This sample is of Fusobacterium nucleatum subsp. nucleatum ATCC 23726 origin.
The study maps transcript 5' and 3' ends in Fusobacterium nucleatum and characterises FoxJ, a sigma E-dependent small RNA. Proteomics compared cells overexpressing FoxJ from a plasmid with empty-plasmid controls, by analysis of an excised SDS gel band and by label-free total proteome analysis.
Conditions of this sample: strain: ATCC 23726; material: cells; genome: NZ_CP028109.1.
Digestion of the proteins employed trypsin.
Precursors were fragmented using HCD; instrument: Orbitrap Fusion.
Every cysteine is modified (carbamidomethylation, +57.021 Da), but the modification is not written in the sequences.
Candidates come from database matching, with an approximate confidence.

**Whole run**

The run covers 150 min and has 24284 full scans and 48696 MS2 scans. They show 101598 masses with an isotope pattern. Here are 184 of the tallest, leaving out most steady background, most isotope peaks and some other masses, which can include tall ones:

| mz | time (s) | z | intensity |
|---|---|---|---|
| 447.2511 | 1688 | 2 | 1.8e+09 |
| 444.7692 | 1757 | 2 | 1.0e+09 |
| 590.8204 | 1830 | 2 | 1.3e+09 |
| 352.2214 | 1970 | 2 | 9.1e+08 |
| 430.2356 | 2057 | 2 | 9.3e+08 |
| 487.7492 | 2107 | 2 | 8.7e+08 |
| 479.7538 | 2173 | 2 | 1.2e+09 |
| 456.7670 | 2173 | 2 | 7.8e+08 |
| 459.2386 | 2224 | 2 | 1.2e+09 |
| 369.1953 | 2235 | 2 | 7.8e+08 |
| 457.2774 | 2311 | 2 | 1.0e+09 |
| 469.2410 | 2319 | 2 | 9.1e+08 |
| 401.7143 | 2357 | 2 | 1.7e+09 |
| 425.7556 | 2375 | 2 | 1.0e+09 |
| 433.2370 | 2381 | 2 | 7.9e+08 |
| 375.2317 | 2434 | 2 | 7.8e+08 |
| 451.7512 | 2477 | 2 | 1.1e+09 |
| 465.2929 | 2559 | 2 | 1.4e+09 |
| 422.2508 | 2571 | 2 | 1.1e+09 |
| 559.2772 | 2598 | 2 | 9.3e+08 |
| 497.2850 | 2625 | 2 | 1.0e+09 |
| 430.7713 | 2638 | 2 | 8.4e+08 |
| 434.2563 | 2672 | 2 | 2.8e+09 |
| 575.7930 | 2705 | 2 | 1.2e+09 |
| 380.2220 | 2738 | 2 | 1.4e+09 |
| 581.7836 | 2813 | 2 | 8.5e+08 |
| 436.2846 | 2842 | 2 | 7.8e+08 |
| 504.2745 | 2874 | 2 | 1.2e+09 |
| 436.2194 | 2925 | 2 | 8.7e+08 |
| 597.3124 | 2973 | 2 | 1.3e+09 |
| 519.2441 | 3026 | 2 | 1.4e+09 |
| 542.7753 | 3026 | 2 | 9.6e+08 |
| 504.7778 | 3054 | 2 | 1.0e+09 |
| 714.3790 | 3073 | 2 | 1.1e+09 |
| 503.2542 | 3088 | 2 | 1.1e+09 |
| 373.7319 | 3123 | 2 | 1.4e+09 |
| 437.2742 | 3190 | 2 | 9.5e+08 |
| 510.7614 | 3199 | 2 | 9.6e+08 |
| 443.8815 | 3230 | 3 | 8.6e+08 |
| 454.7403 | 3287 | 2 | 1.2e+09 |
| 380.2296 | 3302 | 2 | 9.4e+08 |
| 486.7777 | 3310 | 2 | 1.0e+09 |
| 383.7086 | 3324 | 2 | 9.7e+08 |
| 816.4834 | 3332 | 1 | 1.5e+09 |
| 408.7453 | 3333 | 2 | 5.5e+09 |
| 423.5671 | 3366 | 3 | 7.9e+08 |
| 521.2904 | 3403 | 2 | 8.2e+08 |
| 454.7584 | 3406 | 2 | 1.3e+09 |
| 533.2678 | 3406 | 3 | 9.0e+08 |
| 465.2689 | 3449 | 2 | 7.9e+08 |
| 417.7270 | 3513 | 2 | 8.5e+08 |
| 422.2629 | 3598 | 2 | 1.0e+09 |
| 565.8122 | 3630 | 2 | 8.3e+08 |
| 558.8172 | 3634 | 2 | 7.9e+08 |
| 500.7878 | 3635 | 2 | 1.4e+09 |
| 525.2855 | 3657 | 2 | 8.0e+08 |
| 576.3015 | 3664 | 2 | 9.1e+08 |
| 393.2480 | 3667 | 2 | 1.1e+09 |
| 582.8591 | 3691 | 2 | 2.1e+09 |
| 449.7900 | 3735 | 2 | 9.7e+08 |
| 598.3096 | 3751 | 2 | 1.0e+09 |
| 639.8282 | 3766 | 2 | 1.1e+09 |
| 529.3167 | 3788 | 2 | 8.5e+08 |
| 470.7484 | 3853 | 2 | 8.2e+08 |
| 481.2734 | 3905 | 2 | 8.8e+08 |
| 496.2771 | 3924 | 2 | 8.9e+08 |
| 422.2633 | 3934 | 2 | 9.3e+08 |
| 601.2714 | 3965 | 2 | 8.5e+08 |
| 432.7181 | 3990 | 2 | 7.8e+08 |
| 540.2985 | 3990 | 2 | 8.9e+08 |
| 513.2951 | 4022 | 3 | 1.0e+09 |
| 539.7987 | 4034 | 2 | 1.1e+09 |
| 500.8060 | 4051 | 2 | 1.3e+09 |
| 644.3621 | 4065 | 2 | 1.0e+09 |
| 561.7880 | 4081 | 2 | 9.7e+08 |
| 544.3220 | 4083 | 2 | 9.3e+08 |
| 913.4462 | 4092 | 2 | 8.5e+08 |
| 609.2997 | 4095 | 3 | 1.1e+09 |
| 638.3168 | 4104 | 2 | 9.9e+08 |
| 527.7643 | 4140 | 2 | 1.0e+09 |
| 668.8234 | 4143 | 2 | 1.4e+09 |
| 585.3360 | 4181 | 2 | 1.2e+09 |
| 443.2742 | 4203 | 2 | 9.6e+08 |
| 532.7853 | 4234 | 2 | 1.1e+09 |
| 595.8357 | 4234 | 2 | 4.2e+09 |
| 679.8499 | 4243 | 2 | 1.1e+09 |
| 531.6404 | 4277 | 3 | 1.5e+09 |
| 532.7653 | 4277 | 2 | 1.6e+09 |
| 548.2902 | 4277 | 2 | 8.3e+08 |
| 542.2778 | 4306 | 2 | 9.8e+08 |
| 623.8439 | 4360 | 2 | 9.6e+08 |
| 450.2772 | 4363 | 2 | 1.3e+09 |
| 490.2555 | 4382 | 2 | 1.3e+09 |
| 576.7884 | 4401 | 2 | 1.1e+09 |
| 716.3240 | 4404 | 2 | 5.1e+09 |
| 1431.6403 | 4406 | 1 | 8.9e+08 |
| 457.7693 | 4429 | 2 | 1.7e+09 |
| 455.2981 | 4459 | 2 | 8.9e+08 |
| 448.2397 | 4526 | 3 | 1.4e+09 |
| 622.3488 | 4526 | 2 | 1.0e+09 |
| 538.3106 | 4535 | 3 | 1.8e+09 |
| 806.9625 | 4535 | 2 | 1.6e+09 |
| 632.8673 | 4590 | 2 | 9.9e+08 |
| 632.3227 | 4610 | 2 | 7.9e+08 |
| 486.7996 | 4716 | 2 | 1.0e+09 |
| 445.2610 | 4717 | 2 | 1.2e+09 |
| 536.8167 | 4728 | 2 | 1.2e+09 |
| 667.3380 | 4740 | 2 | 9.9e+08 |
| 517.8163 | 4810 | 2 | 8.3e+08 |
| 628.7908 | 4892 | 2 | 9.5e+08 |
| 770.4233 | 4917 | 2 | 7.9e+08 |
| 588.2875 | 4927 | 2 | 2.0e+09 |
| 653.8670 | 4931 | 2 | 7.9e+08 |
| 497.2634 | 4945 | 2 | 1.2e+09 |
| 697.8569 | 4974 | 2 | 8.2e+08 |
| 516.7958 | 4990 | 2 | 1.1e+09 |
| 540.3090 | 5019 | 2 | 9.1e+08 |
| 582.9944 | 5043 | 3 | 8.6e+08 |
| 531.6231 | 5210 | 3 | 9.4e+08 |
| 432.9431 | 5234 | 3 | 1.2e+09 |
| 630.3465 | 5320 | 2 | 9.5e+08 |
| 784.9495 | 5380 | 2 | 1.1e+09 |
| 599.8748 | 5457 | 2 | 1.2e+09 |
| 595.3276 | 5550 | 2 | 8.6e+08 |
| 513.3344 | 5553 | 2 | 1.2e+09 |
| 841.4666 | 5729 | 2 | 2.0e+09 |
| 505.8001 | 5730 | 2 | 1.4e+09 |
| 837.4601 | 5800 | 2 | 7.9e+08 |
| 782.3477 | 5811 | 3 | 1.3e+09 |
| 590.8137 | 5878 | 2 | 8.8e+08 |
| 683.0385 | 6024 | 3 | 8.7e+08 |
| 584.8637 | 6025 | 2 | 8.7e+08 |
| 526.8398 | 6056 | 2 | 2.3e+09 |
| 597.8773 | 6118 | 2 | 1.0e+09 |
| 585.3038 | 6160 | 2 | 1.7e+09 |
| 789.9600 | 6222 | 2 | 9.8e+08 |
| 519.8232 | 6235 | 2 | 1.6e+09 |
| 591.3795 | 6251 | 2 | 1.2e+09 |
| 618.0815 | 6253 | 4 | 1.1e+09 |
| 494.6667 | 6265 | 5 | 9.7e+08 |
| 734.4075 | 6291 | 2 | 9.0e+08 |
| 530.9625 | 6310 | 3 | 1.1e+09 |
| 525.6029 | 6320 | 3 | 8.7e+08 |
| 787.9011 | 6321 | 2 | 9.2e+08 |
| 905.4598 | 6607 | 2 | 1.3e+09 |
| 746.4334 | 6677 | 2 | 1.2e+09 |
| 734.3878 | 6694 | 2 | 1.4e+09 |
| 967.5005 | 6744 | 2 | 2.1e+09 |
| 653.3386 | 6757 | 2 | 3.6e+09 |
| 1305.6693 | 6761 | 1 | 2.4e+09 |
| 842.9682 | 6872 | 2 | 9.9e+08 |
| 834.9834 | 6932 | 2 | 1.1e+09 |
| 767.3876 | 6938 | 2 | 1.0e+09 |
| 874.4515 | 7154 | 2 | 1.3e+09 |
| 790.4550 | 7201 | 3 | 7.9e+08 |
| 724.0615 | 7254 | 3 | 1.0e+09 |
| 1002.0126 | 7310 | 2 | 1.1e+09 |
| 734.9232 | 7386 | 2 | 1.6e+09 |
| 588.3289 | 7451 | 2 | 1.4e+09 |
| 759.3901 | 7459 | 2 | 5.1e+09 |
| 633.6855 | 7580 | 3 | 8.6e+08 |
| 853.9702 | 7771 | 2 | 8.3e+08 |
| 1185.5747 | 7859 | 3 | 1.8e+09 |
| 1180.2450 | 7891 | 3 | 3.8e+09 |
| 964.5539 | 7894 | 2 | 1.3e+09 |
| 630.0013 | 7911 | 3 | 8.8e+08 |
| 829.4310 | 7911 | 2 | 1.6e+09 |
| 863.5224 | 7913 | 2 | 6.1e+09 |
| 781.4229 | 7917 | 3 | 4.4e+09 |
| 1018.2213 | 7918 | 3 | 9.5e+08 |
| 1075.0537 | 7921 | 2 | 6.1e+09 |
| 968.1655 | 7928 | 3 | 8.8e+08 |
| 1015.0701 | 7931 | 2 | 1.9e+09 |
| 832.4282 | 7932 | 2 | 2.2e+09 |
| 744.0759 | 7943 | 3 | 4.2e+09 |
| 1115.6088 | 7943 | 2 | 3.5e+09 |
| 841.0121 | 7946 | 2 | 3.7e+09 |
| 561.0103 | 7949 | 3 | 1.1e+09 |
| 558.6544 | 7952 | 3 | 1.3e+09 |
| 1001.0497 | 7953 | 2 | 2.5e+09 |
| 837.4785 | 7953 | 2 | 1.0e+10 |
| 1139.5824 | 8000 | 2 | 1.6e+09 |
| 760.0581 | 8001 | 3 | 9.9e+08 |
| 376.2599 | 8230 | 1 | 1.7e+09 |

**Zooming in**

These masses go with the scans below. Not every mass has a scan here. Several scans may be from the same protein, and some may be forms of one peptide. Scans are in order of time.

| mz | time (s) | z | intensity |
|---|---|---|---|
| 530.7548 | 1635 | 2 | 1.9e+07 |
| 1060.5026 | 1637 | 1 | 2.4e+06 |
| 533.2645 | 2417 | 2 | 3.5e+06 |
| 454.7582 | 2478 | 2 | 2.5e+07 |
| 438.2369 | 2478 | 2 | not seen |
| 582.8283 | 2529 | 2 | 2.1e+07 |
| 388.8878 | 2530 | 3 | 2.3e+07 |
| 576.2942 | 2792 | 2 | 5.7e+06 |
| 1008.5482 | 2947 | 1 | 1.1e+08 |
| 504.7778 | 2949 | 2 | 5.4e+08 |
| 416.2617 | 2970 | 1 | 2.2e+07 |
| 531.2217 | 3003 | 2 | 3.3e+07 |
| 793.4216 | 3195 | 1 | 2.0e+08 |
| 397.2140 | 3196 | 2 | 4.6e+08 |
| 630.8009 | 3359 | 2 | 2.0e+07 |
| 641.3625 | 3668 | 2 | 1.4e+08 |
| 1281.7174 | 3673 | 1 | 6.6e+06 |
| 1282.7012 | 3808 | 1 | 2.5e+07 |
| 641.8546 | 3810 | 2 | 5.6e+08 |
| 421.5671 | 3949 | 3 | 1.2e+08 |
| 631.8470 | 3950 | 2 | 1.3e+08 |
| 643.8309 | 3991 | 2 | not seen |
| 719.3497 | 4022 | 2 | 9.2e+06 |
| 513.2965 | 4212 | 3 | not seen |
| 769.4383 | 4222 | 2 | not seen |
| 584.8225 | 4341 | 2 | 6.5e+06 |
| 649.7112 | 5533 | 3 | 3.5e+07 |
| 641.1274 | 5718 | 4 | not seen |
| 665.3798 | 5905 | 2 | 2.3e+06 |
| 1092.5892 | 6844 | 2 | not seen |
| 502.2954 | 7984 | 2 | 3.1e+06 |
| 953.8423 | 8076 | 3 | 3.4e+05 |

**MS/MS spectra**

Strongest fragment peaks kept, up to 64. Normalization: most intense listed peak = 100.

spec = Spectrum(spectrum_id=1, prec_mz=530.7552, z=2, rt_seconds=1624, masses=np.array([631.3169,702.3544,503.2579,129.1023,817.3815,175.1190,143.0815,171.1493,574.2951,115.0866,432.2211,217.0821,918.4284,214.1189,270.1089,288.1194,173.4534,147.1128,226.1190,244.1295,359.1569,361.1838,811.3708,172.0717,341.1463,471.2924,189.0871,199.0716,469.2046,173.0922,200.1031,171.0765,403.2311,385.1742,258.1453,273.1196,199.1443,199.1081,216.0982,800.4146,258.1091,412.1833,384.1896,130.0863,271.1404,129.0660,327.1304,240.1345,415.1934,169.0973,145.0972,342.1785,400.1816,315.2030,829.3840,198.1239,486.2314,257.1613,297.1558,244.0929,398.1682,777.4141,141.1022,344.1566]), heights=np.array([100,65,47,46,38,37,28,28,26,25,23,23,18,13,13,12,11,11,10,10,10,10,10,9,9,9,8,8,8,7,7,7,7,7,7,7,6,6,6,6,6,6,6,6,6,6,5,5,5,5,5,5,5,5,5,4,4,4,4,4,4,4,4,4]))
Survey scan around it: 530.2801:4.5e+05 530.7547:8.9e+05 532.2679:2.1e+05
Fragment ions: {"115.09": "a2", "129.07": "internal-AG", "143.08": "b2", "145.10": "internal-AT-CO", "173.09": "internal-AT", "175.12": "y1", "189.09": "internal-TD-CO", "199.07": "internal-TD-H2O", "200.10": "internal-AGA", "214.12": "internal-AAA", "217.08": "internal-TD", "226.12": "b3-H2O", "244.09": "internal-DAG", "244.13": "b3", "258.11": "internal-AAD", "270.11": "internal-ATD-H2O", "271.14": "internal-AGAA", "273.12": "y2-NH3", "288.12": "internal-ATD", "341.15": "b4-H2O", "344.16": "y3-NH3", "359.16": "b4", "361.18": "y3", "412.18": "b5-H2O", "415.19": "y4-NH3", "432.22": "y4", "469.20": "b6-H2O", "486.23": "y5-NH3", "503.26": "y5", "574.30": "y6", "631.32": "y7", "702.35": "y8", "817.38": "y9", "918.43": "y10"}
Peptide candidates:
* AATDAGAAAADR (very high)
From: BMC domain protein (HMPREF0397_1820, D5RF34)

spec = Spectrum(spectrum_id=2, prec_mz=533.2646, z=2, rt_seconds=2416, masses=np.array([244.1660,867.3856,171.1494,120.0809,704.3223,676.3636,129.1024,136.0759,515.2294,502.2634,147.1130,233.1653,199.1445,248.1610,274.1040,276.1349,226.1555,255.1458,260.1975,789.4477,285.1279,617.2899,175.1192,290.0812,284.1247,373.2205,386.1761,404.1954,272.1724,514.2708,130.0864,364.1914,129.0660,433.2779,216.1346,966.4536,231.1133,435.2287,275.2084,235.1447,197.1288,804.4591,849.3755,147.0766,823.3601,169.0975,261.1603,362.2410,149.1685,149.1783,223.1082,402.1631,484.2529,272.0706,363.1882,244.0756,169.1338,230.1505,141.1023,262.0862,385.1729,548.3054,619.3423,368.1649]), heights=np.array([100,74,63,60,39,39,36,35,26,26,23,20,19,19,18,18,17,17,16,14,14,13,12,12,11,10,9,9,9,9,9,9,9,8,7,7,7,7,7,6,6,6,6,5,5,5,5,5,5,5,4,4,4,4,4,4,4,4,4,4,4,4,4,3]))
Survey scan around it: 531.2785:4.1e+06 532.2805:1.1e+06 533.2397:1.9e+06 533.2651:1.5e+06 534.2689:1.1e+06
Fragment ions: {"136.08": "immonium Y", "171.15": "a2", "175.12": "y1", "199.14": "b2", "255.15": "y2-NH3", "272.17": "y2", "373.22": "y3", "484.25": "y4-H2O", "502.26": "y4", "617.29": "y5", "704.32": "y6", "849.38": "y7-H2O", "867.39": "y7", "966.45": "y8"}
Peptide candidates:
* VVYSDETPR (very high)
From: ThiF family protein (HMPREF0397_0601, D5RBL6)

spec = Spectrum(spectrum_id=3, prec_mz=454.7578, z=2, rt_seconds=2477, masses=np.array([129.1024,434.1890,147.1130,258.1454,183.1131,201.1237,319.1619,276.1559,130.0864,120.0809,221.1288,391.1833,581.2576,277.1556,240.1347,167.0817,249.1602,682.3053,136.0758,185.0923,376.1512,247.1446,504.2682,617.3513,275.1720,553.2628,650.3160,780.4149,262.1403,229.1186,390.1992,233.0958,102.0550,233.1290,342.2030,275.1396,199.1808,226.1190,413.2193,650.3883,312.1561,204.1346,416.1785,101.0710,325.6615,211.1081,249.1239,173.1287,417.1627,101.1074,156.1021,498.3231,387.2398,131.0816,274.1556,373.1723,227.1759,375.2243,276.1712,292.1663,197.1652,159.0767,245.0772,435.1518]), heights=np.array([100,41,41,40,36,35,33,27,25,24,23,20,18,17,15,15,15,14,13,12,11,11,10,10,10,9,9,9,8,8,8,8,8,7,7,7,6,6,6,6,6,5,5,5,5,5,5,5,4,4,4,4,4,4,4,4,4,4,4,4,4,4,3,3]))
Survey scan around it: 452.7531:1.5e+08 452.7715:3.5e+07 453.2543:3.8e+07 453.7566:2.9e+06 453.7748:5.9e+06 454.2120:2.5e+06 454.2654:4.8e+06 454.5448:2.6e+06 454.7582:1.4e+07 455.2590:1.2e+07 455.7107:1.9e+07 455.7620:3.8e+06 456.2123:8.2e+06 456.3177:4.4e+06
Fragment ions: {"101.11": "a1", "102.06": "immonium E", "129.10": "y1-H2O", "130.09": "y1-NH3", "136.08": "immonium Y", "147.11": "y1", "258.15": "y2-H2O", "274.16": "b2-H2O", "275.14": "b2-NH3", "276.16": "y2", "292.17": "b2", "342.20": "internal-LID", "373.17": "y3-H2O", "387.24": "b3-H2O", "391.18": "y3", "504.27": "y4", "617.35": "y5", "780.41": "y6"}
Peptide candidates:
* KYLIDEK (high)

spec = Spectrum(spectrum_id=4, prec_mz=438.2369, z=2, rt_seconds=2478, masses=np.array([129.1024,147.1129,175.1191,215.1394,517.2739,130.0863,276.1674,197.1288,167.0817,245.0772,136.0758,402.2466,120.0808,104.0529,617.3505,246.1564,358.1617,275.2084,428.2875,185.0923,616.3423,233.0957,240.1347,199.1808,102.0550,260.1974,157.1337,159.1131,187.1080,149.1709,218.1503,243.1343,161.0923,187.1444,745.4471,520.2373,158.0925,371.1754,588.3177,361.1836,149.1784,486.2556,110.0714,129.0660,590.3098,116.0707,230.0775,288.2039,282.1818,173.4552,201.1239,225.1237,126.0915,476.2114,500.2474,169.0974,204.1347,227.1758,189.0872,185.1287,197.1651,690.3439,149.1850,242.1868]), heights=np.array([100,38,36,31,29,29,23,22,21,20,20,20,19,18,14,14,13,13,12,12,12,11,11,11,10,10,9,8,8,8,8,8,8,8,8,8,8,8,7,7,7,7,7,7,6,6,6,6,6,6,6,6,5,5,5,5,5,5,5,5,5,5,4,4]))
Fragment ions: {"129.10": "y1-H2O", "130.09": "y1-NH3", "147.11": "y1", "161.09": "a2", "189.09": "b2", "201.12": "y2-NH3", "218.15": "y2", "428.29": "y4", "588.32": "y5"}
Peptide candidates:
* TSVCPLAK (high)
From: ThiF family protein (HMPREF0397_0601, D5RBL6)

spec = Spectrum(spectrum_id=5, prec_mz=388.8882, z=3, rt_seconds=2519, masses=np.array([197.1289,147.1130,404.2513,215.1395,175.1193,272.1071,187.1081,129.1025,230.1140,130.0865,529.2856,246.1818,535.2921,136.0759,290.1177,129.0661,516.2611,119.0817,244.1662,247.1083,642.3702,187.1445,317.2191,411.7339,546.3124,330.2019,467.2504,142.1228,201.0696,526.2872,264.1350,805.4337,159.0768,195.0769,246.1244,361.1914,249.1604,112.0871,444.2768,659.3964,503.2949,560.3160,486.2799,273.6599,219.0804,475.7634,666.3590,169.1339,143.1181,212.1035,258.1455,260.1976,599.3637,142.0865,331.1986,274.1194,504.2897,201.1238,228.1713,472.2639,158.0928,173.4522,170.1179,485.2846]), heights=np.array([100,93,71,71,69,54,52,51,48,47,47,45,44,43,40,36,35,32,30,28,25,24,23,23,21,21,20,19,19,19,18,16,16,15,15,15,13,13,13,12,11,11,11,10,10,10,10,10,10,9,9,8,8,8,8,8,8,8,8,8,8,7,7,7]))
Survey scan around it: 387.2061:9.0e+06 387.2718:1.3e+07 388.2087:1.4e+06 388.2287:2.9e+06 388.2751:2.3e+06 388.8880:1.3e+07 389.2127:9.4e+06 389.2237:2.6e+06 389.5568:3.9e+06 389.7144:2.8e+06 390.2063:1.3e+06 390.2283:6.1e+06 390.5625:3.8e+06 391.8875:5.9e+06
Fragment ions: {"112.09": "immonium R-NH3", "136.08": "immonium Y", "158.09": "y1-NH3", "175.12": "y1", "187.14": "a2", "197.13": "b2-H2O", "215.14": "b2", "273.66": "y5^2+", "330.20": "y6^2+", "411.73": "y7^2+", "467.25": "y8-NH3^2+", "472.26": "y4-NH3", "475.76": "y8^2+", "526.29": "y9^2+", "529.29": "y5-NH3", "546.31": "y5", "642.37": "y6-NH3", "659.40": "y6", "805.43": "y7-NH3"}
Peptide candidates:
* ITQYLGTGRR (very high)
From: Small ribosomal subunit protein uS9 (rpsI, Q8RGG8)

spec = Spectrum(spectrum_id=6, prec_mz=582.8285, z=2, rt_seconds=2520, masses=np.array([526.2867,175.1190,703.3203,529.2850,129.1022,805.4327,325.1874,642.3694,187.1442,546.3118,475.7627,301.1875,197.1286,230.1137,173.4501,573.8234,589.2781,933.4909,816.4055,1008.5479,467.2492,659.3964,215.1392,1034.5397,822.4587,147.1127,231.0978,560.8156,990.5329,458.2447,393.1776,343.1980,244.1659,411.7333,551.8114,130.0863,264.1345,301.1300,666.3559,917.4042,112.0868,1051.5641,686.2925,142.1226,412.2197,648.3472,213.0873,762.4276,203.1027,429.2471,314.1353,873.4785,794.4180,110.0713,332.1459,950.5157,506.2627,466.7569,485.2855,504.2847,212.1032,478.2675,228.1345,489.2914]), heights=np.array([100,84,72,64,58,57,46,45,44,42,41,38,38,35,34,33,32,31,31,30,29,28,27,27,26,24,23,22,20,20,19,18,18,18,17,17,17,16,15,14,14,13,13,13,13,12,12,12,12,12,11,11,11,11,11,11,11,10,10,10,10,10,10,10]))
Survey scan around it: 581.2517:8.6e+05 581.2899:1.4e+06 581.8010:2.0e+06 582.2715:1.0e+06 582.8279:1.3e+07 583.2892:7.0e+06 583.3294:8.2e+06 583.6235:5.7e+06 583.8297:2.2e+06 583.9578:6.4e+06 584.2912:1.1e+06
The same neutral mass as scan 5, in a different charge state and at about the same time. Shared peaks include that scan's b2, y1, y5, y6, y7^2+, y8^2+ and y9^2+.
Fragment ions: {"112.09": "immonium R-NH3", "175.12": "y1", "187.14": "a2", "197.13": "b2-H2O", "212.10": "internal-TQ-H2O", "215.14": "b2", "230.11": "internal-TQ", "325.19": "b3-H2O", "343.20": "b3", "393.18": "internal-TQY", "411.73": "y7^2+", "466.76": "y8-H2O^2+", "467.25": "y8-NH3^2+", "475.76": "y8^2+", "478.27": "a4", "489.29": "y4", "506.26": "b4", "526.29": "y9^2+", "529.29": "y5-NH3", "546.31": "y5", "573.82": "p-H2O^2+", "642.37": "y6-NH3", "659.40": "y6", "805.43": "y7-NH3", "822.46": "y7", "933.49": "y8-NH3", "950.52": "y8", "990.53": "b9", "1034.54": "y9-NH3", "1051.56": "y9"}
Peptide candidates:
* ITQYLGTGRR (very high)
From: Small ribosomal subunit protein uS9 (rpsI, Q8RGG8)
Probably mixed in: LKTETETEINCQGPK, charge 3, m/z 583.29; its peaks: y1 147.11, y2 244.17, y3 301.19, y4 429.25, y5 589.28, y6 703.32, y7 816.41

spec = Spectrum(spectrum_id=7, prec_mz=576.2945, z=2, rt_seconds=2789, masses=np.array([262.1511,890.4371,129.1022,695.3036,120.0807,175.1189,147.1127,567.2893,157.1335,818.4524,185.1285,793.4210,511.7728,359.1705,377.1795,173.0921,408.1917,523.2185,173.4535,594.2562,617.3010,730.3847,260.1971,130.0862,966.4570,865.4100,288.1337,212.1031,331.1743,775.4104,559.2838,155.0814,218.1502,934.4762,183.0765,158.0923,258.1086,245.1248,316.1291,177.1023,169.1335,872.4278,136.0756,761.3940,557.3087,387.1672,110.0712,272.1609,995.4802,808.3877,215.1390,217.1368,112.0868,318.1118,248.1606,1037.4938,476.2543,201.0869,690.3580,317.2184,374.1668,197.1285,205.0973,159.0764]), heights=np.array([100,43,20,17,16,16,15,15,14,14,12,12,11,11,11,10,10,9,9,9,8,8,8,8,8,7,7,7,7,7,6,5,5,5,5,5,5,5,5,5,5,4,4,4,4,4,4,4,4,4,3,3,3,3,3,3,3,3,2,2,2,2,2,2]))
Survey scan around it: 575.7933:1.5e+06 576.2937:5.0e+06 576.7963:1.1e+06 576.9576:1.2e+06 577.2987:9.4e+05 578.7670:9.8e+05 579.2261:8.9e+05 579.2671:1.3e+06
Fragment ions: {"112.09": "immonium R-NH3", "120.08": "immonium F", "158.09": "y1-NH3", "173.09": "a2", "175.12": "y1", "177.10": "internal-GF-CO", "183.08": "b2-H2O", "197.13": "internal-LT-H2O", "201.09": "b2", "205.10": "internal-GF", "215.14": "internal-LT", "245.12": "y2-NH3", "258.11": "b3", "262.15": "y2", "359.17": "y3-H2O", "377.18": "y3", "387.17": "b4-H2O", "476.25": "y8^2+", "511.77": "y9^2+", "567.29": "p-H2O^2+", "617.30": "y5-NH3", "730.38": "y6-NH3", "775.41": "b7", "872.43": "b8-H2O", "890.44": "b8", "934.48": "y8-NH3"}
Peptide candidates:
* EAGFLTRDSR (very high)
From: Small ribosomal subunit protein uS9 (rpsI, Q8RGG8)
Probably mixed in: IATGLTADCTK, charge 2, m/z 575.79; its peaks: y1 147.11, b2 185.13, y2 248.16, y3 408.19, y4 523.22, y5 594.26, y6 695.30, y7 808.39, y8 865.41, y9 966.46, y10 1037.49

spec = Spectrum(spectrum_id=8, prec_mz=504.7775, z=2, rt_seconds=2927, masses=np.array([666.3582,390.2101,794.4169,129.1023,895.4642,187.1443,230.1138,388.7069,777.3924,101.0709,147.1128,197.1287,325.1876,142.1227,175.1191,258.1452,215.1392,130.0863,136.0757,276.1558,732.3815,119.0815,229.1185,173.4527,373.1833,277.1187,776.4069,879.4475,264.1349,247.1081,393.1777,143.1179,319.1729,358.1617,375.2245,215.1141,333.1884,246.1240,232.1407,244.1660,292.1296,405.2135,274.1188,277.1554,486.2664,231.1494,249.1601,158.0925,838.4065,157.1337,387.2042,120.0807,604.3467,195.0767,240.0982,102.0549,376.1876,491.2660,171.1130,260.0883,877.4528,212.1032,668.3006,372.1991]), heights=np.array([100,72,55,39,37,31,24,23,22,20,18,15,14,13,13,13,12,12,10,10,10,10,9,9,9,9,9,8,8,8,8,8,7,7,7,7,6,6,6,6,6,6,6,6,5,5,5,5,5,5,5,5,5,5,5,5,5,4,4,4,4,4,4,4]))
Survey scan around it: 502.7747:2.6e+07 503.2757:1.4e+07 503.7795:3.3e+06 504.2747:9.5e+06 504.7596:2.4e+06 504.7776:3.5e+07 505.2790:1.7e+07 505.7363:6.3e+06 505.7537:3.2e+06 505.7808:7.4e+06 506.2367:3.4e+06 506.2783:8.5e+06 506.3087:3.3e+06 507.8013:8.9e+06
Compared with scan 6, this peptide measures about 156.10 Da lighter. Shared peaks include scan 6's b2 and y1. Moved by the same mass: that scan's y4 to 333.19 (y3 here), y5 to 390.21 (y4 here), y7 to 666.36 (y6 here), y8 to 794.42 (y7 here), y9 to 895.46 (y8 here).
Fragment ions: {"101.07": "immonium Q", "136.08": "immonium Y", "143.12": "internal-LG-CO", "158.09": "y1-NH3", "171.11": "internal-LG", "175.12": "y1", "187.14": "a2", "197.13": "b2-H2O", "212.10": "internal-TQ-H2O", "215.11": "y2-NH3", "215.14": "b2", "230.11": "internal-TQ", "232.14": "y2", "249.16": "internal-YL-CO", "264.13": "internal-QY-CO", "277.16": "internal-YL", "292.13": "internal-QY", "325.19": "b3-H2O", "333.19": "y3", "372.20": "y4-H2O", "373.18": "y4-NH3", "388.71": "y7-H2O^2+", "390.21": "y4", "393.18": "internal-TQY", "405.21": "internal-QYL", "486.27": "y5-NH3", "666.36": "y6", "776.41": "y7-H2O", "777.39": "y7-NH3", "794.42": "y7", "877.45": "y8-H2O", "895.46": "y8"}
Peptide candidates:
* ITQYLGTGR (very high)
From: Small ribosomal subunit protein uS9 (rpsI, Q8RGG8)

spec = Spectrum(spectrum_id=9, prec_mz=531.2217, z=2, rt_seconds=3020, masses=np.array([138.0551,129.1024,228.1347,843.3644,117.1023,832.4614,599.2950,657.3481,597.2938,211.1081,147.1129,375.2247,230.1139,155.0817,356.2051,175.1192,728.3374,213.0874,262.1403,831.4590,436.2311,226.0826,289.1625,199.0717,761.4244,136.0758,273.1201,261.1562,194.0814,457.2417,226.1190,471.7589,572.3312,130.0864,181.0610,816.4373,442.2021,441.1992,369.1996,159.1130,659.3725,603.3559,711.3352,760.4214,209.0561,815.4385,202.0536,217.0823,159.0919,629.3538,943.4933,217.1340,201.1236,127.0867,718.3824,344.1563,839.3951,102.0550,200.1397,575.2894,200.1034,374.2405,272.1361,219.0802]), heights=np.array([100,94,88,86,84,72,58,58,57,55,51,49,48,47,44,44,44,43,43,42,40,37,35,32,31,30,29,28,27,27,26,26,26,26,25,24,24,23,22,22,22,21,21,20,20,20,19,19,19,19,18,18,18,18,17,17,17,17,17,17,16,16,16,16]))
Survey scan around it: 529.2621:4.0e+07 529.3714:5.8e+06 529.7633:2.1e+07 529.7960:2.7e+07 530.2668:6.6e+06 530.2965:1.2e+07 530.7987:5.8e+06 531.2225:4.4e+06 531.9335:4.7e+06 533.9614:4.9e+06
Fragment ions: {"102.06": "immonium E", "136.08": "immonium Y", "155.08": "b2-CH4SO", "175.12": "y1", "219.08": "b2", "272.14": "y3-NH3", "289.16": "y3", "436.23": "y4", "599.30": "y5", "728.34": "y6", "843.36": "y7"}
Peptide candidates:
* AM(+15.99)DEYFGGR (very high)
From: Small ribosomal subunit protein uS9 (rpsI, Q8RGG8)

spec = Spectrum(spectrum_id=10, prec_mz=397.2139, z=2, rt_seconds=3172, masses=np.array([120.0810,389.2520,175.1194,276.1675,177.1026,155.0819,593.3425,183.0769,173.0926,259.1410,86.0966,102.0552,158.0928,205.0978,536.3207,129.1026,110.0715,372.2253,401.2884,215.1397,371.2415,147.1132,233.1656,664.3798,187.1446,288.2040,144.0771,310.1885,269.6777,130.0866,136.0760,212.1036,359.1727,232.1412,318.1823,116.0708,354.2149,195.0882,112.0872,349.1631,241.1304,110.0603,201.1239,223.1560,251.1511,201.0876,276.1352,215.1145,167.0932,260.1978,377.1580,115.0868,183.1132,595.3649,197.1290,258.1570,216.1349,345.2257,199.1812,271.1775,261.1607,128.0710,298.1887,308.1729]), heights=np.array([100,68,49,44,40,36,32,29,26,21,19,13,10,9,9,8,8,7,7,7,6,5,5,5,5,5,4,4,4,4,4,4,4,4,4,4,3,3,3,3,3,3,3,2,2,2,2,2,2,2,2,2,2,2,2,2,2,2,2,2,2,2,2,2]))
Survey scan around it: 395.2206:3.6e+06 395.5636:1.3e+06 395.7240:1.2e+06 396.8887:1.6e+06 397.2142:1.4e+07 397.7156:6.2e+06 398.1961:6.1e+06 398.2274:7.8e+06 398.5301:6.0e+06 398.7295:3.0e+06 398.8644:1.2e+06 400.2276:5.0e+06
Fragment ions: {"86.10": "immonium L/I", "102.06": "a1", "112.09": "immonium R-NH3", "120.08": "immonium F", "158.09": "y1-NH3", "173.09": "a2", "175.12": "y1", "177.10": "internal-GF-CO", "183.08": "b2-H2O", "187.14": "internal-LT-CO", "197.13": "internal-LT-H2O", "201.09": "b2", "205.10": "internal-GF", "215.14": "internal-LT", "233.17": "internal-FL-CO", "258.16": "y2-H2O", "259.14": "y2-NH3", "261.16": "internal-FL", "276.14": "internal-AGF", "276.17": "y2", "318.18": "internal-GFL", "371.24": "y3-H2O", "372.23": "y3-NH3", "389.25": "y3", "536.32": "y4", "593.34": "y5", "664.38": "y6"}
Peptide candidates:
* EAGFLTR (very high)
From: Small ribosomal subunit protein uS9 (rpsI, Q8RGG8)

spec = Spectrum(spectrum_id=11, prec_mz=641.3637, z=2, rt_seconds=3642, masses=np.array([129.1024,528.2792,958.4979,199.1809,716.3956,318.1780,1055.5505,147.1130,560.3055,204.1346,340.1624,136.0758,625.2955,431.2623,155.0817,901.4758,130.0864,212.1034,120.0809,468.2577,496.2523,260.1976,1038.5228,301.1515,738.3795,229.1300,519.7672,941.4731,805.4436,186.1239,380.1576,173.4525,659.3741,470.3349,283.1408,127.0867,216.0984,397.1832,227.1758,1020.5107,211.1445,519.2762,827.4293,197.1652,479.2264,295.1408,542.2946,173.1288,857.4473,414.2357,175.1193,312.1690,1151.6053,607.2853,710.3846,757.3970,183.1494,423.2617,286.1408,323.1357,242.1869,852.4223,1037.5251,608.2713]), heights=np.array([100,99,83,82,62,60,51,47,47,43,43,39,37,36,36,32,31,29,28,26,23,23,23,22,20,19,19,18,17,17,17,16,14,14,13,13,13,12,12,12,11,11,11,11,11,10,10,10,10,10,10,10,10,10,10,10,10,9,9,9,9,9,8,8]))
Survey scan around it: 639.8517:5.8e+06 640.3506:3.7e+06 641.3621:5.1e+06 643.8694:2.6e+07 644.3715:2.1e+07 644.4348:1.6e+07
Fragment ions: {"127.09": "internal-PG-CO", "129.10": "y1-H2O", "130.09": "y1-NH3", "147.11": "y1", "155.08": "internal-PG", "183.15": "internal-IP-CO", "186.12": "y2-H2O", "199.18": "a2", "204.13": "y2", "211.14": "internal-IP", "212.10": "internal-PGG", "227.18": "b2", "286.14": "internal-GVE", "301.15": "y3-NH3", "318.18": "y3", "340.16": "internal-PGGQ", "397.18": "internal-PGGQG", "414.24": "y4-NH3", "431.26": "y4", "496.25": "internal-PGGQGV", "519.28": "y11-H2O^2+", "519.77": "y11-NH3^2+", "528.28": "y11^2+", "542.29": "y5-H2O", "560.31": "y5", "659.37": "y6", "716.40": "y7", "827.43": "y8-NH3", "901.48": "y9", "941.47": "y10-NH3", "958.50": "y10", "1038.52": "y11-NH3", "1055.55": "y11", "1151.61": "y12-NH3"}
Peptide candidates:
* LIPGGQGVEINGK (very high)
From: Small ribosomal subunit protein uS9 (rpsI, Q8RGG8)

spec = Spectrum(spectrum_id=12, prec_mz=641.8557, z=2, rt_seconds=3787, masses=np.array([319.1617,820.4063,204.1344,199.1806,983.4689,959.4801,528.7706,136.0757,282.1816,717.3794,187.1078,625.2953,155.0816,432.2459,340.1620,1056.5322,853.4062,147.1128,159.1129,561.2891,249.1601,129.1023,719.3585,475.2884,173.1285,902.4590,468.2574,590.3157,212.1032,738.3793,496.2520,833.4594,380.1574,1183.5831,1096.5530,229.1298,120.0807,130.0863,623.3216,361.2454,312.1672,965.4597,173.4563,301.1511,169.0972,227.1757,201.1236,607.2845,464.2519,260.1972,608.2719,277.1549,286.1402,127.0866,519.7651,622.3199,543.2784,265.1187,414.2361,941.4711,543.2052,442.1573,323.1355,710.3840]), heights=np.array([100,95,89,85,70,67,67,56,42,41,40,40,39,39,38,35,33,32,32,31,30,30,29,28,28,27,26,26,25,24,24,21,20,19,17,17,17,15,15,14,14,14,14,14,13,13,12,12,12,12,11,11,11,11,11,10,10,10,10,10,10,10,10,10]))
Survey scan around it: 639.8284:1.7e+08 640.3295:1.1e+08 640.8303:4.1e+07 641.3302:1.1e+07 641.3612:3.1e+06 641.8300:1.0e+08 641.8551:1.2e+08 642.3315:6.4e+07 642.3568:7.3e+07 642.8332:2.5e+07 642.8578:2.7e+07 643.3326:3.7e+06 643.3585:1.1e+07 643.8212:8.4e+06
Relative to scan 11, this peptide measures about 0.98 Da heavier. Shared peaks include that scan's b2, y1 and y2. Moved by the same mass: that scan's y3 to 319.16, y4 to 432.25, y5 to 561.29, y7 to 717.38, y9 to 902.46.
Fragment ions: {"127.09": "internal-PG-CO", "129.10": "y1-H2O", "130.09": "y1-NH3", "147.11": "y1", "155.08": "internal-PG", "187.11": "y2-NH3", "199.18": "a2", "204.13": "y2", "212.10": "internal-PGG", "227.18": "b2", "286.14": "internal-GVE", "301.15": "y3-H2O", "319.16": "y3", "340.16": "internal-PGGQ", "414.24": "y4-H2O", "432.25": "y4", "496.25": "internal-PGGQGV", "519.77": "y11-H2O^2+", "528.77": "y11^2+", "543.28": "y5-H2O", "561.29": "y5", "717.38": "y7", "833.46": "b9-H2O", "902.46": "y9", "941.47": "y10-H2O", "959.48": "y10", "1056.53": "y11"}
Peptide candidates:
* LIPGGQGVEIN(+0.98)GK (very high)
From: Small ribosomal subunit protein uS9 (rpsI, Q8RGG8)

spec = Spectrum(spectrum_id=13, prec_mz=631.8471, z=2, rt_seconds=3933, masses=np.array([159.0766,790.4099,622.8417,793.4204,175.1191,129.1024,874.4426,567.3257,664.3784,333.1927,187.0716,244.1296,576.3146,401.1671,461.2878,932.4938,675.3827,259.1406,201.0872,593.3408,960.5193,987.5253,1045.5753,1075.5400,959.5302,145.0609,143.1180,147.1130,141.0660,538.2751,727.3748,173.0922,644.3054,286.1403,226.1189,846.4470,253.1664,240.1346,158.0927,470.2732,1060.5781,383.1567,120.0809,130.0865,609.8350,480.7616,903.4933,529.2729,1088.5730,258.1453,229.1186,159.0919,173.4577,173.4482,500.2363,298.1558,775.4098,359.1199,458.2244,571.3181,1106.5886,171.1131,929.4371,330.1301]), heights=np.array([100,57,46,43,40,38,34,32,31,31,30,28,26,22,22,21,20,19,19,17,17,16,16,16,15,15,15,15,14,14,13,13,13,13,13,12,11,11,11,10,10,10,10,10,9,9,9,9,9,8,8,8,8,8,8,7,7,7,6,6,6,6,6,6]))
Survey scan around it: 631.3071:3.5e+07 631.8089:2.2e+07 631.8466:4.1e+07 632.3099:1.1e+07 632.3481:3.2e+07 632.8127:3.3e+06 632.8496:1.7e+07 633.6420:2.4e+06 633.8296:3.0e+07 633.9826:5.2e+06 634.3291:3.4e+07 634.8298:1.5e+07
Against scan 10, this peptide measures about 469.27 Da heavier. The peaks in common include that scan's b2, y1, y5 and y6.
Fragment ions: {"120.08": "immonium F", "158.09": "y1-NH3", "173.09": "a2", "175.12": "y1", "201.09": "b2", "259.14": "y2-NH3", "470.27": "b4", "567.33": "y10^2+", "576.31": "y5-NH3", "593.34": "y5", "622.84": "p-H2O^2+", "664.38": "y6", "727.37": "b7", "775.41": "y7-H2O", "793.42": "y7", "846.45": "a8", "874.44": "b8", "932.49": "y8-NH3", "959.53": "a9", "987.53": "b9", "1045.58": "y9-NH3", "1060.58": "a10", "1088.57": "b10"}
Peptide candidates:
* EALREAGFLTR (very high)
From: Small ribosomal subunit protein uS9 (rpsI, Q8RGG8)

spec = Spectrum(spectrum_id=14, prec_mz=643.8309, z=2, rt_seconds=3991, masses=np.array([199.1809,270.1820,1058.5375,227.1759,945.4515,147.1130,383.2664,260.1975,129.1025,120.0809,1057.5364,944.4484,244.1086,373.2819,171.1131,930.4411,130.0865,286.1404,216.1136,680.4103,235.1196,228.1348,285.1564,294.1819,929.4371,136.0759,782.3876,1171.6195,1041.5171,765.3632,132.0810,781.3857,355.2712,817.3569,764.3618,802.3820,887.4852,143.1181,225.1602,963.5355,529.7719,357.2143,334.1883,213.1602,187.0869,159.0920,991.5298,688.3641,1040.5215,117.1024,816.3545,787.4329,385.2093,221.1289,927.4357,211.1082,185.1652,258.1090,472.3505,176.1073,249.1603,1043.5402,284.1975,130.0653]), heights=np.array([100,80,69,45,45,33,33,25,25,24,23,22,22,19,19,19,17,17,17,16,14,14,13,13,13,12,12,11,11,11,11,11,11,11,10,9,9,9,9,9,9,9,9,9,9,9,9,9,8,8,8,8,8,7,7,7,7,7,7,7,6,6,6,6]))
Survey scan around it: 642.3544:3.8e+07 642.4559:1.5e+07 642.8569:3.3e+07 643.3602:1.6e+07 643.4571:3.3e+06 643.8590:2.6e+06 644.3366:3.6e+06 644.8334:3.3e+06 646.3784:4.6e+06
Fragment ions: {"129.10": "y1-H2O", "130.09": "y1-NH3", "136.08": "immonium Y", "147.11": "y1", "159.09": "immonium W", "216.11": "a2", "244.11": "b2", "680.41": "y6", "1043.54": "y9"}
Peptide candidates:
* GWAYEPHVISK (high)
From: Penicillin-binding protein 2 (mrdA, D5RD59)

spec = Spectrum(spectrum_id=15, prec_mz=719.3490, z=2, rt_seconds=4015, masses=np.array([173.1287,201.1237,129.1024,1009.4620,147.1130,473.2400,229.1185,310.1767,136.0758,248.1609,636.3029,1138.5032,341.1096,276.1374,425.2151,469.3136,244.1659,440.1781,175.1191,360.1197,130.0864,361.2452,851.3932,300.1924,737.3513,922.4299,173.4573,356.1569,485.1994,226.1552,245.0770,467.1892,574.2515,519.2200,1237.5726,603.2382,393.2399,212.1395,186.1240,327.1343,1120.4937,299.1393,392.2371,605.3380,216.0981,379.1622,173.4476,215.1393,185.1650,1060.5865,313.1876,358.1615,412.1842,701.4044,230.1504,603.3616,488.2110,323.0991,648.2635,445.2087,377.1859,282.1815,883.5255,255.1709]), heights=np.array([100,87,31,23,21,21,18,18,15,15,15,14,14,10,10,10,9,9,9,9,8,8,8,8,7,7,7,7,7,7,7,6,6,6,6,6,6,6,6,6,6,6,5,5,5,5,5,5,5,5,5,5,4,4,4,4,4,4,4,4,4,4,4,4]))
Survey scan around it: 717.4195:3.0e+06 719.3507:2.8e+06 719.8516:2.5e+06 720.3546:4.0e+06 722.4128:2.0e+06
Fragment ions: {"129.10": "y1-H2O", "130.09": "y1-NH3", "136.08": "immonium Y", "147.11": "y1", "173.13": "a2", "201.12": "b2", "216.10": "internal-NT", "229.12": "internal-VE", "282.18": "b3-H2O", "299.14": "internal-YY-CO", "300.19": "b3", "310.18": "y2", "327.13": "internal-YY", "379.16": "internal-NTY", "473.24": "y3", "636.30": "y4", "737.35": "y5", "851.39": "y6", "922.43": "y7", "1009.46": "y8", "1120.49": "y9-H2O", "1138.50": "y9", "1237.57": "y10"}
Peptide candidates:
* SLVESANTYYYK (very high)
From: Penicillin-binding protein 2 (mrdA, D5RD59)

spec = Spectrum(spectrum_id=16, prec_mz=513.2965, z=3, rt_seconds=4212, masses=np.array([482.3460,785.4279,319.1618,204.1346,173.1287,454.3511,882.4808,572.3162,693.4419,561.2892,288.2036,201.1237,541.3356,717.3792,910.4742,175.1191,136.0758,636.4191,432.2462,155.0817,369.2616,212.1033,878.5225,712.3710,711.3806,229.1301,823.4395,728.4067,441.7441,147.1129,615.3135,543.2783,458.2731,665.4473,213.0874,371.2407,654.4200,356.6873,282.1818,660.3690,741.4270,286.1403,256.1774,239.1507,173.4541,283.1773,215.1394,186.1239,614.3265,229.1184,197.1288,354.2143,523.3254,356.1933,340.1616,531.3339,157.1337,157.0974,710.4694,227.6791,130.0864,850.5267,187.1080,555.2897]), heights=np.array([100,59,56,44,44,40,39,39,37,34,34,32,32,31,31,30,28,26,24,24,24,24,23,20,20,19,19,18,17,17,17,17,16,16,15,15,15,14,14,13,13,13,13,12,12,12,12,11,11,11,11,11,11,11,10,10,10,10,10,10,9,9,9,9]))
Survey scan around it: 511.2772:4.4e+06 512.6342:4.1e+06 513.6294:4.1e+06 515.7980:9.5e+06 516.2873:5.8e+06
Compared with scan 12, this peptide measures about 255.17 Da heavier. Shared peaks include that scan's y1, y2, y3, y4, y5 and y7. Shifted by that mass: that scan's b2 to 482.35 (b4 here).
Fragment ions: {"130.09": "y1-NH3", "147.11": "y1", "186.12": "y2-H2O", "187.11": "y2-NH3", "204.13": "y2", "212.10": "internal-PGG", "239.15": "b2-NH3", "256.18": "b2", "286.14": "internal-GVE", "319.16": "y3", "340.16": "internal-PGGQ", "369.26": "b3", "432.25": "y4", "454.35": "a4", "482.35": "b4", "543.28": "y5-H2O", "561.29": "y5", "636.42": "b6", "665.45": "a7", "693.44": "b7", "717.38": "y7", "850.53": "a9", "878.52": "b9"}
Peptide candidates:
* VRLIPGGQGVEIN(+0.98)GK (very high)
From: Small ribosomal subunit protein uS9 (rpsI, Q8RGG8)

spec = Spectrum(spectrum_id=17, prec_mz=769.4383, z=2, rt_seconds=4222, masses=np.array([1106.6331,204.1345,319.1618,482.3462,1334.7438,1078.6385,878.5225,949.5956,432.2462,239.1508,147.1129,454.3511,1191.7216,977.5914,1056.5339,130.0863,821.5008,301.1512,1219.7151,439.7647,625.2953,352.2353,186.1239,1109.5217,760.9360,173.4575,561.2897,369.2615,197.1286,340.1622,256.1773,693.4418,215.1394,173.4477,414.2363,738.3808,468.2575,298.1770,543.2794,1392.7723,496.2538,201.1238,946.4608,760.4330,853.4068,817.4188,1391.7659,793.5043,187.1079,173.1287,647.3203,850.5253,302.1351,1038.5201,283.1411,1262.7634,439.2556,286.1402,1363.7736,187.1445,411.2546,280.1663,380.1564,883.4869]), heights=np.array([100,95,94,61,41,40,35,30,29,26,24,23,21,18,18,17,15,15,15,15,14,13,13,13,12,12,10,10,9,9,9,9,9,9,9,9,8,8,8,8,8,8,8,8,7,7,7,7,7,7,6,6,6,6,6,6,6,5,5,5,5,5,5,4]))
Same neutral mass as scan 16, in a different charge state and at about the same time. Shared peaks include scan 16's b4, b7, b9, y1, y2, y3, y4 and y5.
Fragment ions: {"130.09": "y1-NH3", "147.11": "y1", "186.12": "y2-H2O", "187.11": "y2-NH3", "204.13": "y2", "239.15": "b2-NH3", "256.18": "b2", "286.14": "internal-GVE", "301.15": "y3-H2O", "302.14": "y3-NH3", "319.16": "y3", "340.16": "internal-PGGQ", "352.24": "b3-NH3", "369.26": "b3", "411.25": "b8^2+", "414.24": "y4-H2O", "432.25": "y4", "439.76": "b9^2+", "454.35": "a4", "482.35": "b4", "496.25": "internal-PGGQGV", "543.28": "y5-H2O", "561.29": "y5", "693.44": "b7", "760.43": "p-H2O^2+", "760.94": "p-H2O^2+ isotope", "793.50": "a8", "821.50": "b8", "850.53": "a9", "878.52": "b9", "949.60": "a10", "977.59": "b10", "1038.52": "y11-H2O", "1056.53": "y11", "1078.64": "a11", "1106.63": "b11", "1191.72": "a12", "1219.72": "b12", "1334.74": "b13", "1363.77": "a14", "1391.77": "b14", "1392.77": "b14 isotope"}
Peptide candidates:
* VRLIPGGQGVEIN(+0.98)GK (very high)
From: Small ribosomal subunit protein uS9 (rpsI, Q8RGG8)

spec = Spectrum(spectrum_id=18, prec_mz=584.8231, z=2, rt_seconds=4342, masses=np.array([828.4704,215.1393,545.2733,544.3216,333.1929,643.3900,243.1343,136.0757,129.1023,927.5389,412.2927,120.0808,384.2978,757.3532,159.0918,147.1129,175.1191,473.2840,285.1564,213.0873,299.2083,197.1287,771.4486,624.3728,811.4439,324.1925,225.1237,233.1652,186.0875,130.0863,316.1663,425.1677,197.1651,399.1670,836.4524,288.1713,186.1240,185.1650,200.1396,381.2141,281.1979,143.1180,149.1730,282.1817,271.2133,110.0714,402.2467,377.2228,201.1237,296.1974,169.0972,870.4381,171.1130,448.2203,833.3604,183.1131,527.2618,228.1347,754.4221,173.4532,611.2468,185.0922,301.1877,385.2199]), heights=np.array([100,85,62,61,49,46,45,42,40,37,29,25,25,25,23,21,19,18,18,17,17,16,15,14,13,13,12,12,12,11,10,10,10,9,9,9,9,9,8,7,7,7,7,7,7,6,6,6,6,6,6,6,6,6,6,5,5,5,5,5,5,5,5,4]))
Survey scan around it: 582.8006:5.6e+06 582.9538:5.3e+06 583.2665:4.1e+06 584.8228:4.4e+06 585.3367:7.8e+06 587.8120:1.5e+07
Fragment ions: {"129.10": "y1-H2O", "130.09": "y1-NH3", "147.11": "y1", "159.09": "immonium W", "169.10": "b2-NH3", "186.12": "b2", "271.21": "a3", "281.20": "b3-H2O", "282.18": "b3-NH3", "299.21": "b3", "316.17": "y2-NH3", "333.19": "y2", "384.30": "a4", "399.17": "internal-PDW", "412.29": "b4", "425.17": "internal-PDPD", "448.22": "y3", "527.26": "y4-H2O", "545.27": "y4", "611.25": "internal-PDPDW", "624.37": "b6", "757.35": "y6", "836.45": "b8", "870.44": "y7"}
Peptide candidates:
* KGIIPDPDWK (very high)
From: Penicillin-binding protein 2 (mrdA, D5RD59)
Probably mixed in: ELVGQVAANIR, charge 2, m/z 585.34; its peaks: y1 175.12, b2 243.13, y3 402.25, y4 473.28, y5 544.32, y6 643.39, y7 771.45, y8 828.47, y9 927.54

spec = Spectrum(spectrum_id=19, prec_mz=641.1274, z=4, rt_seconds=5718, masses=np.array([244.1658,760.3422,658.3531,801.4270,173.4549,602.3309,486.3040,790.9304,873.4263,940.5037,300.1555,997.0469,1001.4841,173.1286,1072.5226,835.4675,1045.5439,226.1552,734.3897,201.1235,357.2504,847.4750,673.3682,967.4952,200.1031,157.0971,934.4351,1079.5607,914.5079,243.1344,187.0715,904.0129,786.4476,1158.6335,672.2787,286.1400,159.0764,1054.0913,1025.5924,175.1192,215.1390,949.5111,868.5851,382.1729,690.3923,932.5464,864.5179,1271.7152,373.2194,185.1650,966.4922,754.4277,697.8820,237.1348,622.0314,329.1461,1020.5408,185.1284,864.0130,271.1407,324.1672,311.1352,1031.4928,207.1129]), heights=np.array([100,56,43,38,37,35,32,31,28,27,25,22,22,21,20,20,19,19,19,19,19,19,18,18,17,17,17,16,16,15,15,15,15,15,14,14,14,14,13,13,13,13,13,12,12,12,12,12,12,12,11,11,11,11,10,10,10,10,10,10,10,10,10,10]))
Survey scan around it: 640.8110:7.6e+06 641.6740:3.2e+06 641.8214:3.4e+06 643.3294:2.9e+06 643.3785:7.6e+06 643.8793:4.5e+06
Fragment ions: {"157.10": "b2", "226.16": "y2-H2O", "244.17": "y2", "286.14": "b3", "357.25": "y3", "622.03": "y16^3+", "835.47": "b8", "864.01": "y15^2+", "864.52": "y15^2+ isotope", "932.55": "y16^2+", "1025.59": "y18^2+"}
Peptide candidates:
* VGELISVHVIPRPHSEVELILPK (high)
From: BMC domain protein (HMPREF0397_1820, D5RF34)
Probably mixed in: GTGILNHSFFDYEEYKGDIPTR, charge 4, m/z 640.56; its peaks: b2 159.08, y1 175.12, y3 373.22, y4 486.30, y6 658.35, y7 786.45, y8 949.51

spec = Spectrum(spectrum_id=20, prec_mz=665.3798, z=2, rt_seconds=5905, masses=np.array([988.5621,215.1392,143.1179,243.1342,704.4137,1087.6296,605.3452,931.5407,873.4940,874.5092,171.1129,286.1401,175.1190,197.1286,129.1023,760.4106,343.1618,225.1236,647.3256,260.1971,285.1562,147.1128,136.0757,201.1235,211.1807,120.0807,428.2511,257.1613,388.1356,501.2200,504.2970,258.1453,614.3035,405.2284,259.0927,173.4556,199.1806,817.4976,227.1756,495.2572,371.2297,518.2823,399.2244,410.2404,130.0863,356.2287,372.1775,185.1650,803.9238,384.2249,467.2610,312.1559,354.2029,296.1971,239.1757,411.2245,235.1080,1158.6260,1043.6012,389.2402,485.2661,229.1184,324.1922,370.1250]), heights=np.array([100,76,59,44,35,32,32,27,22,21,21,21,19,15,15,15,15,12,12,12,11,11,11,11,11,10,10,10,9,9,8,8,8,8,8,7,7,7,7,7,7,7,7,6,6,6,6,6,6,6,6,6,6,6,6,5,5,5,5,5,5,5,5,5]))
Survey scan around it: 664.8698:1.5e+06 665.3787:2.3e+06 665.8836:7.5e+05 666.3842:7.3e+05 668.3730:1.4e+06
Fragment ions: {"175.12": "y1", "201.12": "internal-VT", "215.14": "a2", "225.12": "b2-H2O", "243.13": "b2", "257.16": "y2-NH3", "285.16": "internal-GGGL", "324.19": "b3-H2O", "371.23": "a4", "399.22": "b4", "405.23": "y3", "495.26": "b6-H2O", "504.30": "y4", "605.35": "y5", "704.41": "y6", "817.50": "y7", "931.54": "y9", "988.56": "y10", "1087.63": "y11"}
Peptide candidates:
* ELVGGGLVTVMVR (very high)
From: BMC domain protein (HMPREF0397_1820, D5RF34)
Probably mixed in: GIDGILIEEEIK, charge 2, m/z 664.87; its peaks: y1 147.11, b2 171.11, y2 260.20, b3 286.14, b4 343.16, y3 389.24, y4 518.28, y5 647.33, y6 760.41, y7 873.49, y9 1043.60, y10 1158.63

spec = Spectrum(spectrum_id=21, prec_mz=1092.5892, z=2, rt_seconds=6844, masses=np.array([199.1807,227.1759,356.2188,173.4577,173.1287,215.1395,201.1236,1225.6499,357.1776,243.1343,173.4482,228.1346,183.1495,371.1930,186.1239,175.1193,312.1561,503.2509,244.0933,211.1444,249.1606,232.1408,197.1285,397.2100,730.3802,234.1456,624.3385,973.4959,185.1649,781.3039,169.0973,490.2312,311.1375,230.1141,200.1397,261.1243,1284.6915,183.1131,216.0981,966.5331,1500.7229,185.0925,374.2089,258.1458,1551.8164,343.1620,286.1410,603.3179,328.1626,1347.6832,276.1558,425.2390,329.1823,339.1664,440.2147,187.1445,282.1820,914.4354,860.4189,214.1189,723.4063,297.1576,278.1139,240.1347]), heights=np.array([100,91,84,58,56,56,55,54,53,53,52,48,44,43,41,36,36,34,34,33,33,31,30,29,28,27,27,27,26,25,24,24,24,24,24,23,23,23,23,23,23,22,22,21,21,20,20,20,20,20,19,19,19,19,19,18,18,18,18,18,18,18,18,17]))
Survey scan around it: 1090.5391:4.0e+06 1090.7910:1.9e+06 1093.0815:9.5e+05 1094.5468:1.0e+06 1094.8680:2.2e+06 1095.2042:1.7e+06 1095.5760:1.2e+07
Fragment ions: {"199.18": "a2", "227.18": "b2", "234.15": "y2", "328.16": "internal-VNN", "339.17": "internal-EVQ-H2O", "356.22": "b3", "357.18": "internal-EVQ", "374.21": "internal-PYL", "397.21": "y3", "503.25": "internal-PYLE", "624.34": "y5", "723.41": "y6", "730.38": "internal-PYLEVQ", "1225.65": "y10"}
Peptide candidates:
* LIEIVNNYPYLEVQVYSK (low)
* IIEIVNNYPYLEVQVYSK (very low)
From: Penicillin-binding protein 2 (mrdA, D5RD59), if the peptide is right

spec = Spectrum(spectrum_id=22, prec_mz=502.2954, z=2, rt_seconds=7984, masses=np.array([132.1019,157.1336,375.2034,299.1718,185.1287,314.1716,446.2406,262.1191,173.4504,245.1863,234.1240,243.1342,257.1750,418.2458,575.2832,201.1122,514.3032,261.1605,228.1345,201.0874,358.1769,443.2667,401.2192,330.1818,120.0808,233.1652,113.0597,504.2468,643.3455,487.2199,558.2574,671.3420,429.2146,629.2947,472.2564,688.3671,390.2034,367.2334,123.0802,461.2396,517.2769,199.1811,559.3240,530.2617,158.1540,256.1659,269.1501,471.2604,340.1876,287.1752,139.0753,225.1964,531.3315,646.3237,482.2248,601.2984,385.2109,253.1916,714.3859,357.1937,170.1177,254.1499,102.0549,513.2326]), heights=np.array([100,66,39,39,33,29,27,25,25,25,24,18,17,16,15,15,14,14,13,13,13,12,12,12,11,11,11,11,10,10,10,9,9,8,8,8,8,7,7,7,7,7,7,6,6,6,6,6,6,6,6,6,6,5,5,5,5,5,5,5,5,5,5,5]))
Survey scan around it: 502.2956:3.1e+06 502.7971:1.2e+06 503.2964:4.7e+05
Fragment ions: {"102.05": "immonium E", "120.08": "immonium F", "132.10": "y1", "157.13": "a2", "185.13": "b2", "245.19": "y2", "299.17": "b3", "314.17": "internal-LEA", "375.20": "internal-LNF", "390.20": "internal-FLE", "418.25": "a4", "429.21": "b4-NH3", "446.24": "b4", "461.24": "internal-FLEA", "504.25": "internal-NFLE", "531.33": "a5", "559.32": "b5", "671.34": "b6-NH3", "688.37": "b6"}
Peptide candidates:
* ALNFLEALI (very high)
From: Preprotein translocase, SecE subunit (secE, D5RF70)

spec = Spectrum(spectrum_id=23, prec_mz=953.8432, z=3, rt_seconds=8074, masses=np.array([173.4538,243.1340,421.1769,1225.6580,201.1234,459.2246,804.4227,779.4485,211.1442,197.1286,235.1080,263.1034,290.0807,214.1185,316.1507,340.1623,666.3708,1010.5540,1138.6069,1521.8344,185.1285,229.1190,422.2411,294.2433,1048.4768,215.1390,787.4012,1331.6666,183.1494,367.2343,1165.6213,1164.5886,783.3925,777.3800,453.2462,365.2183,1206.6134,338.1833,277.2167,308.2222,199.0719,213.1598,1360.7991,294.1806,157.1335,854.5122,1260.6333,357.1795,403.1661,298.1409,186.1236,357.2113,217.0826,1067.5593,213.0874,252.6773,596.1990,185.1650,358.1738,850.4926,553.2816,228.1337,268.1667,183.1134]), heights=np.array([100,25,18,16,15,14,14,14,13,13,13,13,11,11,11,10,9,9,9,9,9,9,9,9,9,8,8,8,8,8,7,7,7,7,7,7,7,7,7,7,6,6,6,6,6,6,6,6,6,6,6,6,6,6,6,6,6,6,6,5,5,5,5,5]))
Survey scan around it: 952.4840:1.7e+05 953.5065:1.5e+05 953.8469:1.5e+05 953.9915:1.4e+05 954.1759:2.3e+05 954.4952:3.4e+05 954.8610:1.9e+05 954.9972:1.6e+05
Fragment ions: {"186.12": "a2", "214.12": "b2", "228.13": "internal-VAG", "243.13": "y2-H2O", "268.17": "internal-PVA", "294.18": "internal-VPP", "298.14": "internal-SEV-H2O", "316.15": "internal-SEV", "340.16": "b4-H2O", "357.21": "internal-IKD", "358.17": "b4", "365.22": "internal-PPVA", "403.17": "y3-H2O", "421.18": "y3", "422.24": "internal-PPVAG", "453.25": "b5-H2O", "553.28": "internal-PPVAGM", "777.38": "y6", "787.40": "b8-NH3", "804.42": "b8", "1225.66": "b13"}
Peptide candidates:
* NVGSISFVPPVAGMLLASEVIKDICEL picked at isotope +1 (low)
From: ThiF family protein (HMPREF0397_0601, D5RBL6), if the peptide is right

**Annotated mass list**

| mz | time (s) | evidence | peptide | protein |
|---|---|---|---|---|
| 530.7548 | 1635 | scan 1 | AATDAGAAAADR | BMC domain protein (D5RF34) |
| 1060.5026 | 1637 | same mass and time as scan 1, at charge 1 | AATDAGAAAADR | BMC domain protein (D5RF34) |
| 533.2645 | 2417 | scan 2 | VVYSDETPR | ThiF family protein (D5RBL6) |
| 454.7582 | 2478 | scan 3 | KYLIDEK | - |
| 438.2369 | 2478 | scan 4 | TSVCPLAK | ThiF family protein (D5RBL6) |
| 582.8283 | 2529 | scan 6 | ITQYLGTGRR | rpsI |
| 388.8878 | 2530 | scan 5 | ITQYLGTGRR | rpsI |
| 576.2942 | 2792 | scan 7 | EAGFLTRDSR | rpsI |
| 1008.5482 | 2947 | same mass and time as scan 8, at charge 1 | ITQYLGTGR | rpsI |
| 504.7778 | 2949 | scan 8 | ITQYLGTGR | rpsI |
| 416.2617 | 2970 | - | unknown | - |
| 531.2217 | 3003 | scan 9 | AM(+15.99)DEYFGGR | rpsI |
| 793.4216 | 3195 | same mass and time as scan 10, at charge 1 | EAGFLTR | rpsI |
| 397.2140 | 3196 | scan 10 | EAGFLTR | rpsI |
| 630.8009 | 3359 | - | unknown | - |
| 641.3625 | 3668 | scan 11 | LIPGGQGVEINGK | rpsI |
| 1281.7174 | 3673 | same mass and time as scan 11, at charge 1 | LIPGGQGVEINGK | rpsI |
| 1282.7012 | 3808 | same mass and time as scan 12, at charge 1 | LIPGGQGVEIN(+0.98)GK | rpsI |
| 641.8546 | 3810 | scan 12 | LIPGGQGVEIN(+0.98)GK | rpsI |
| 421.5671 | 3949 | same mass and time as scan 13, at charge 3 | EALREAGFLTR | rpsI |
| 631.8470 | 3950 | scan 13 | EALREAGFLTR | rpsI |
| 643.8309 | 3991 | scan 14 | GWAYEPHVISK | mrdA |
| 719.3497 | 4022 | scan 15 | SLVESANTYYYK | mrdA |
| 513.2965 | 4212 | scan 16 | VRLIPGGQGVEIN(+0.98)GK | rpsI |
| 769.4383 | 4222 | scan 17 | VRLIPGGQGVEIN(+0.98)GK | rpsI |
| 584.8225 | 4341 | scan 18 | KGIIPDPDWK | mrdA |
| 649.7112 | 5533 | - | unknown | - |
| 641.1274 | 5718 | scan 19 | VGELISVHVIPRPHSEVELILPK | BMC domain protein (D5RF34) |
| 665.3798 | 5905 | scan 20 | ELVGGGLVTVMVR | BMC domain protein (D5RF34) |
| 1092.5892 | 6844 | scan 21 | LIEIVNNYPYLEVQVYSK (uncertain) | mrdA, if the peptide is right |
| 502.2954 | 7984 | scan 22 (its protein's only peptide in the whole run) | ALNFLEALI | secE (rests on one peptide) |
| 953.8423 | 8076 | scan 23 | NVGSISFVPPVAGMLLASEVIKDICEL picked at isotope +1 (uncertain) | ThiF family protein (D5RBL6), if the peptide is right |

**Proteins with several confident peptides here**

- Scans 1, 19 and 20: 3 peptides of BMC domain protein (HMPREF0397_1820, D5RF34). These scans cover residues 40-52 and 60-94 of its 97 residues.
- Scans 2 and 4: 2 peptides of ThiF family protein (HMPREF0397_0601, D5RBL6). These scans cover residues 163-170 and 186-194 of its 234 residues. Scan 23 may belong here too.
- Scans 5, 6, 7, 8, 9, 10, 11, 12, 13, 16 and 17: 8 peptides of Small ribosomal subunit protein uS9 (rpsI, Q8RGG8). These scans cover residues 5-14, 21-44 and 99-112 of its 133 residues.
- Scans 14, 15 and 18: 3 peptides of Penicillin-binding protein 2 (mrdA, D5RD59). These scans cover residues 379-390, 422-431 and 472-482 of its 657 residues. Scan 21 may belong here too.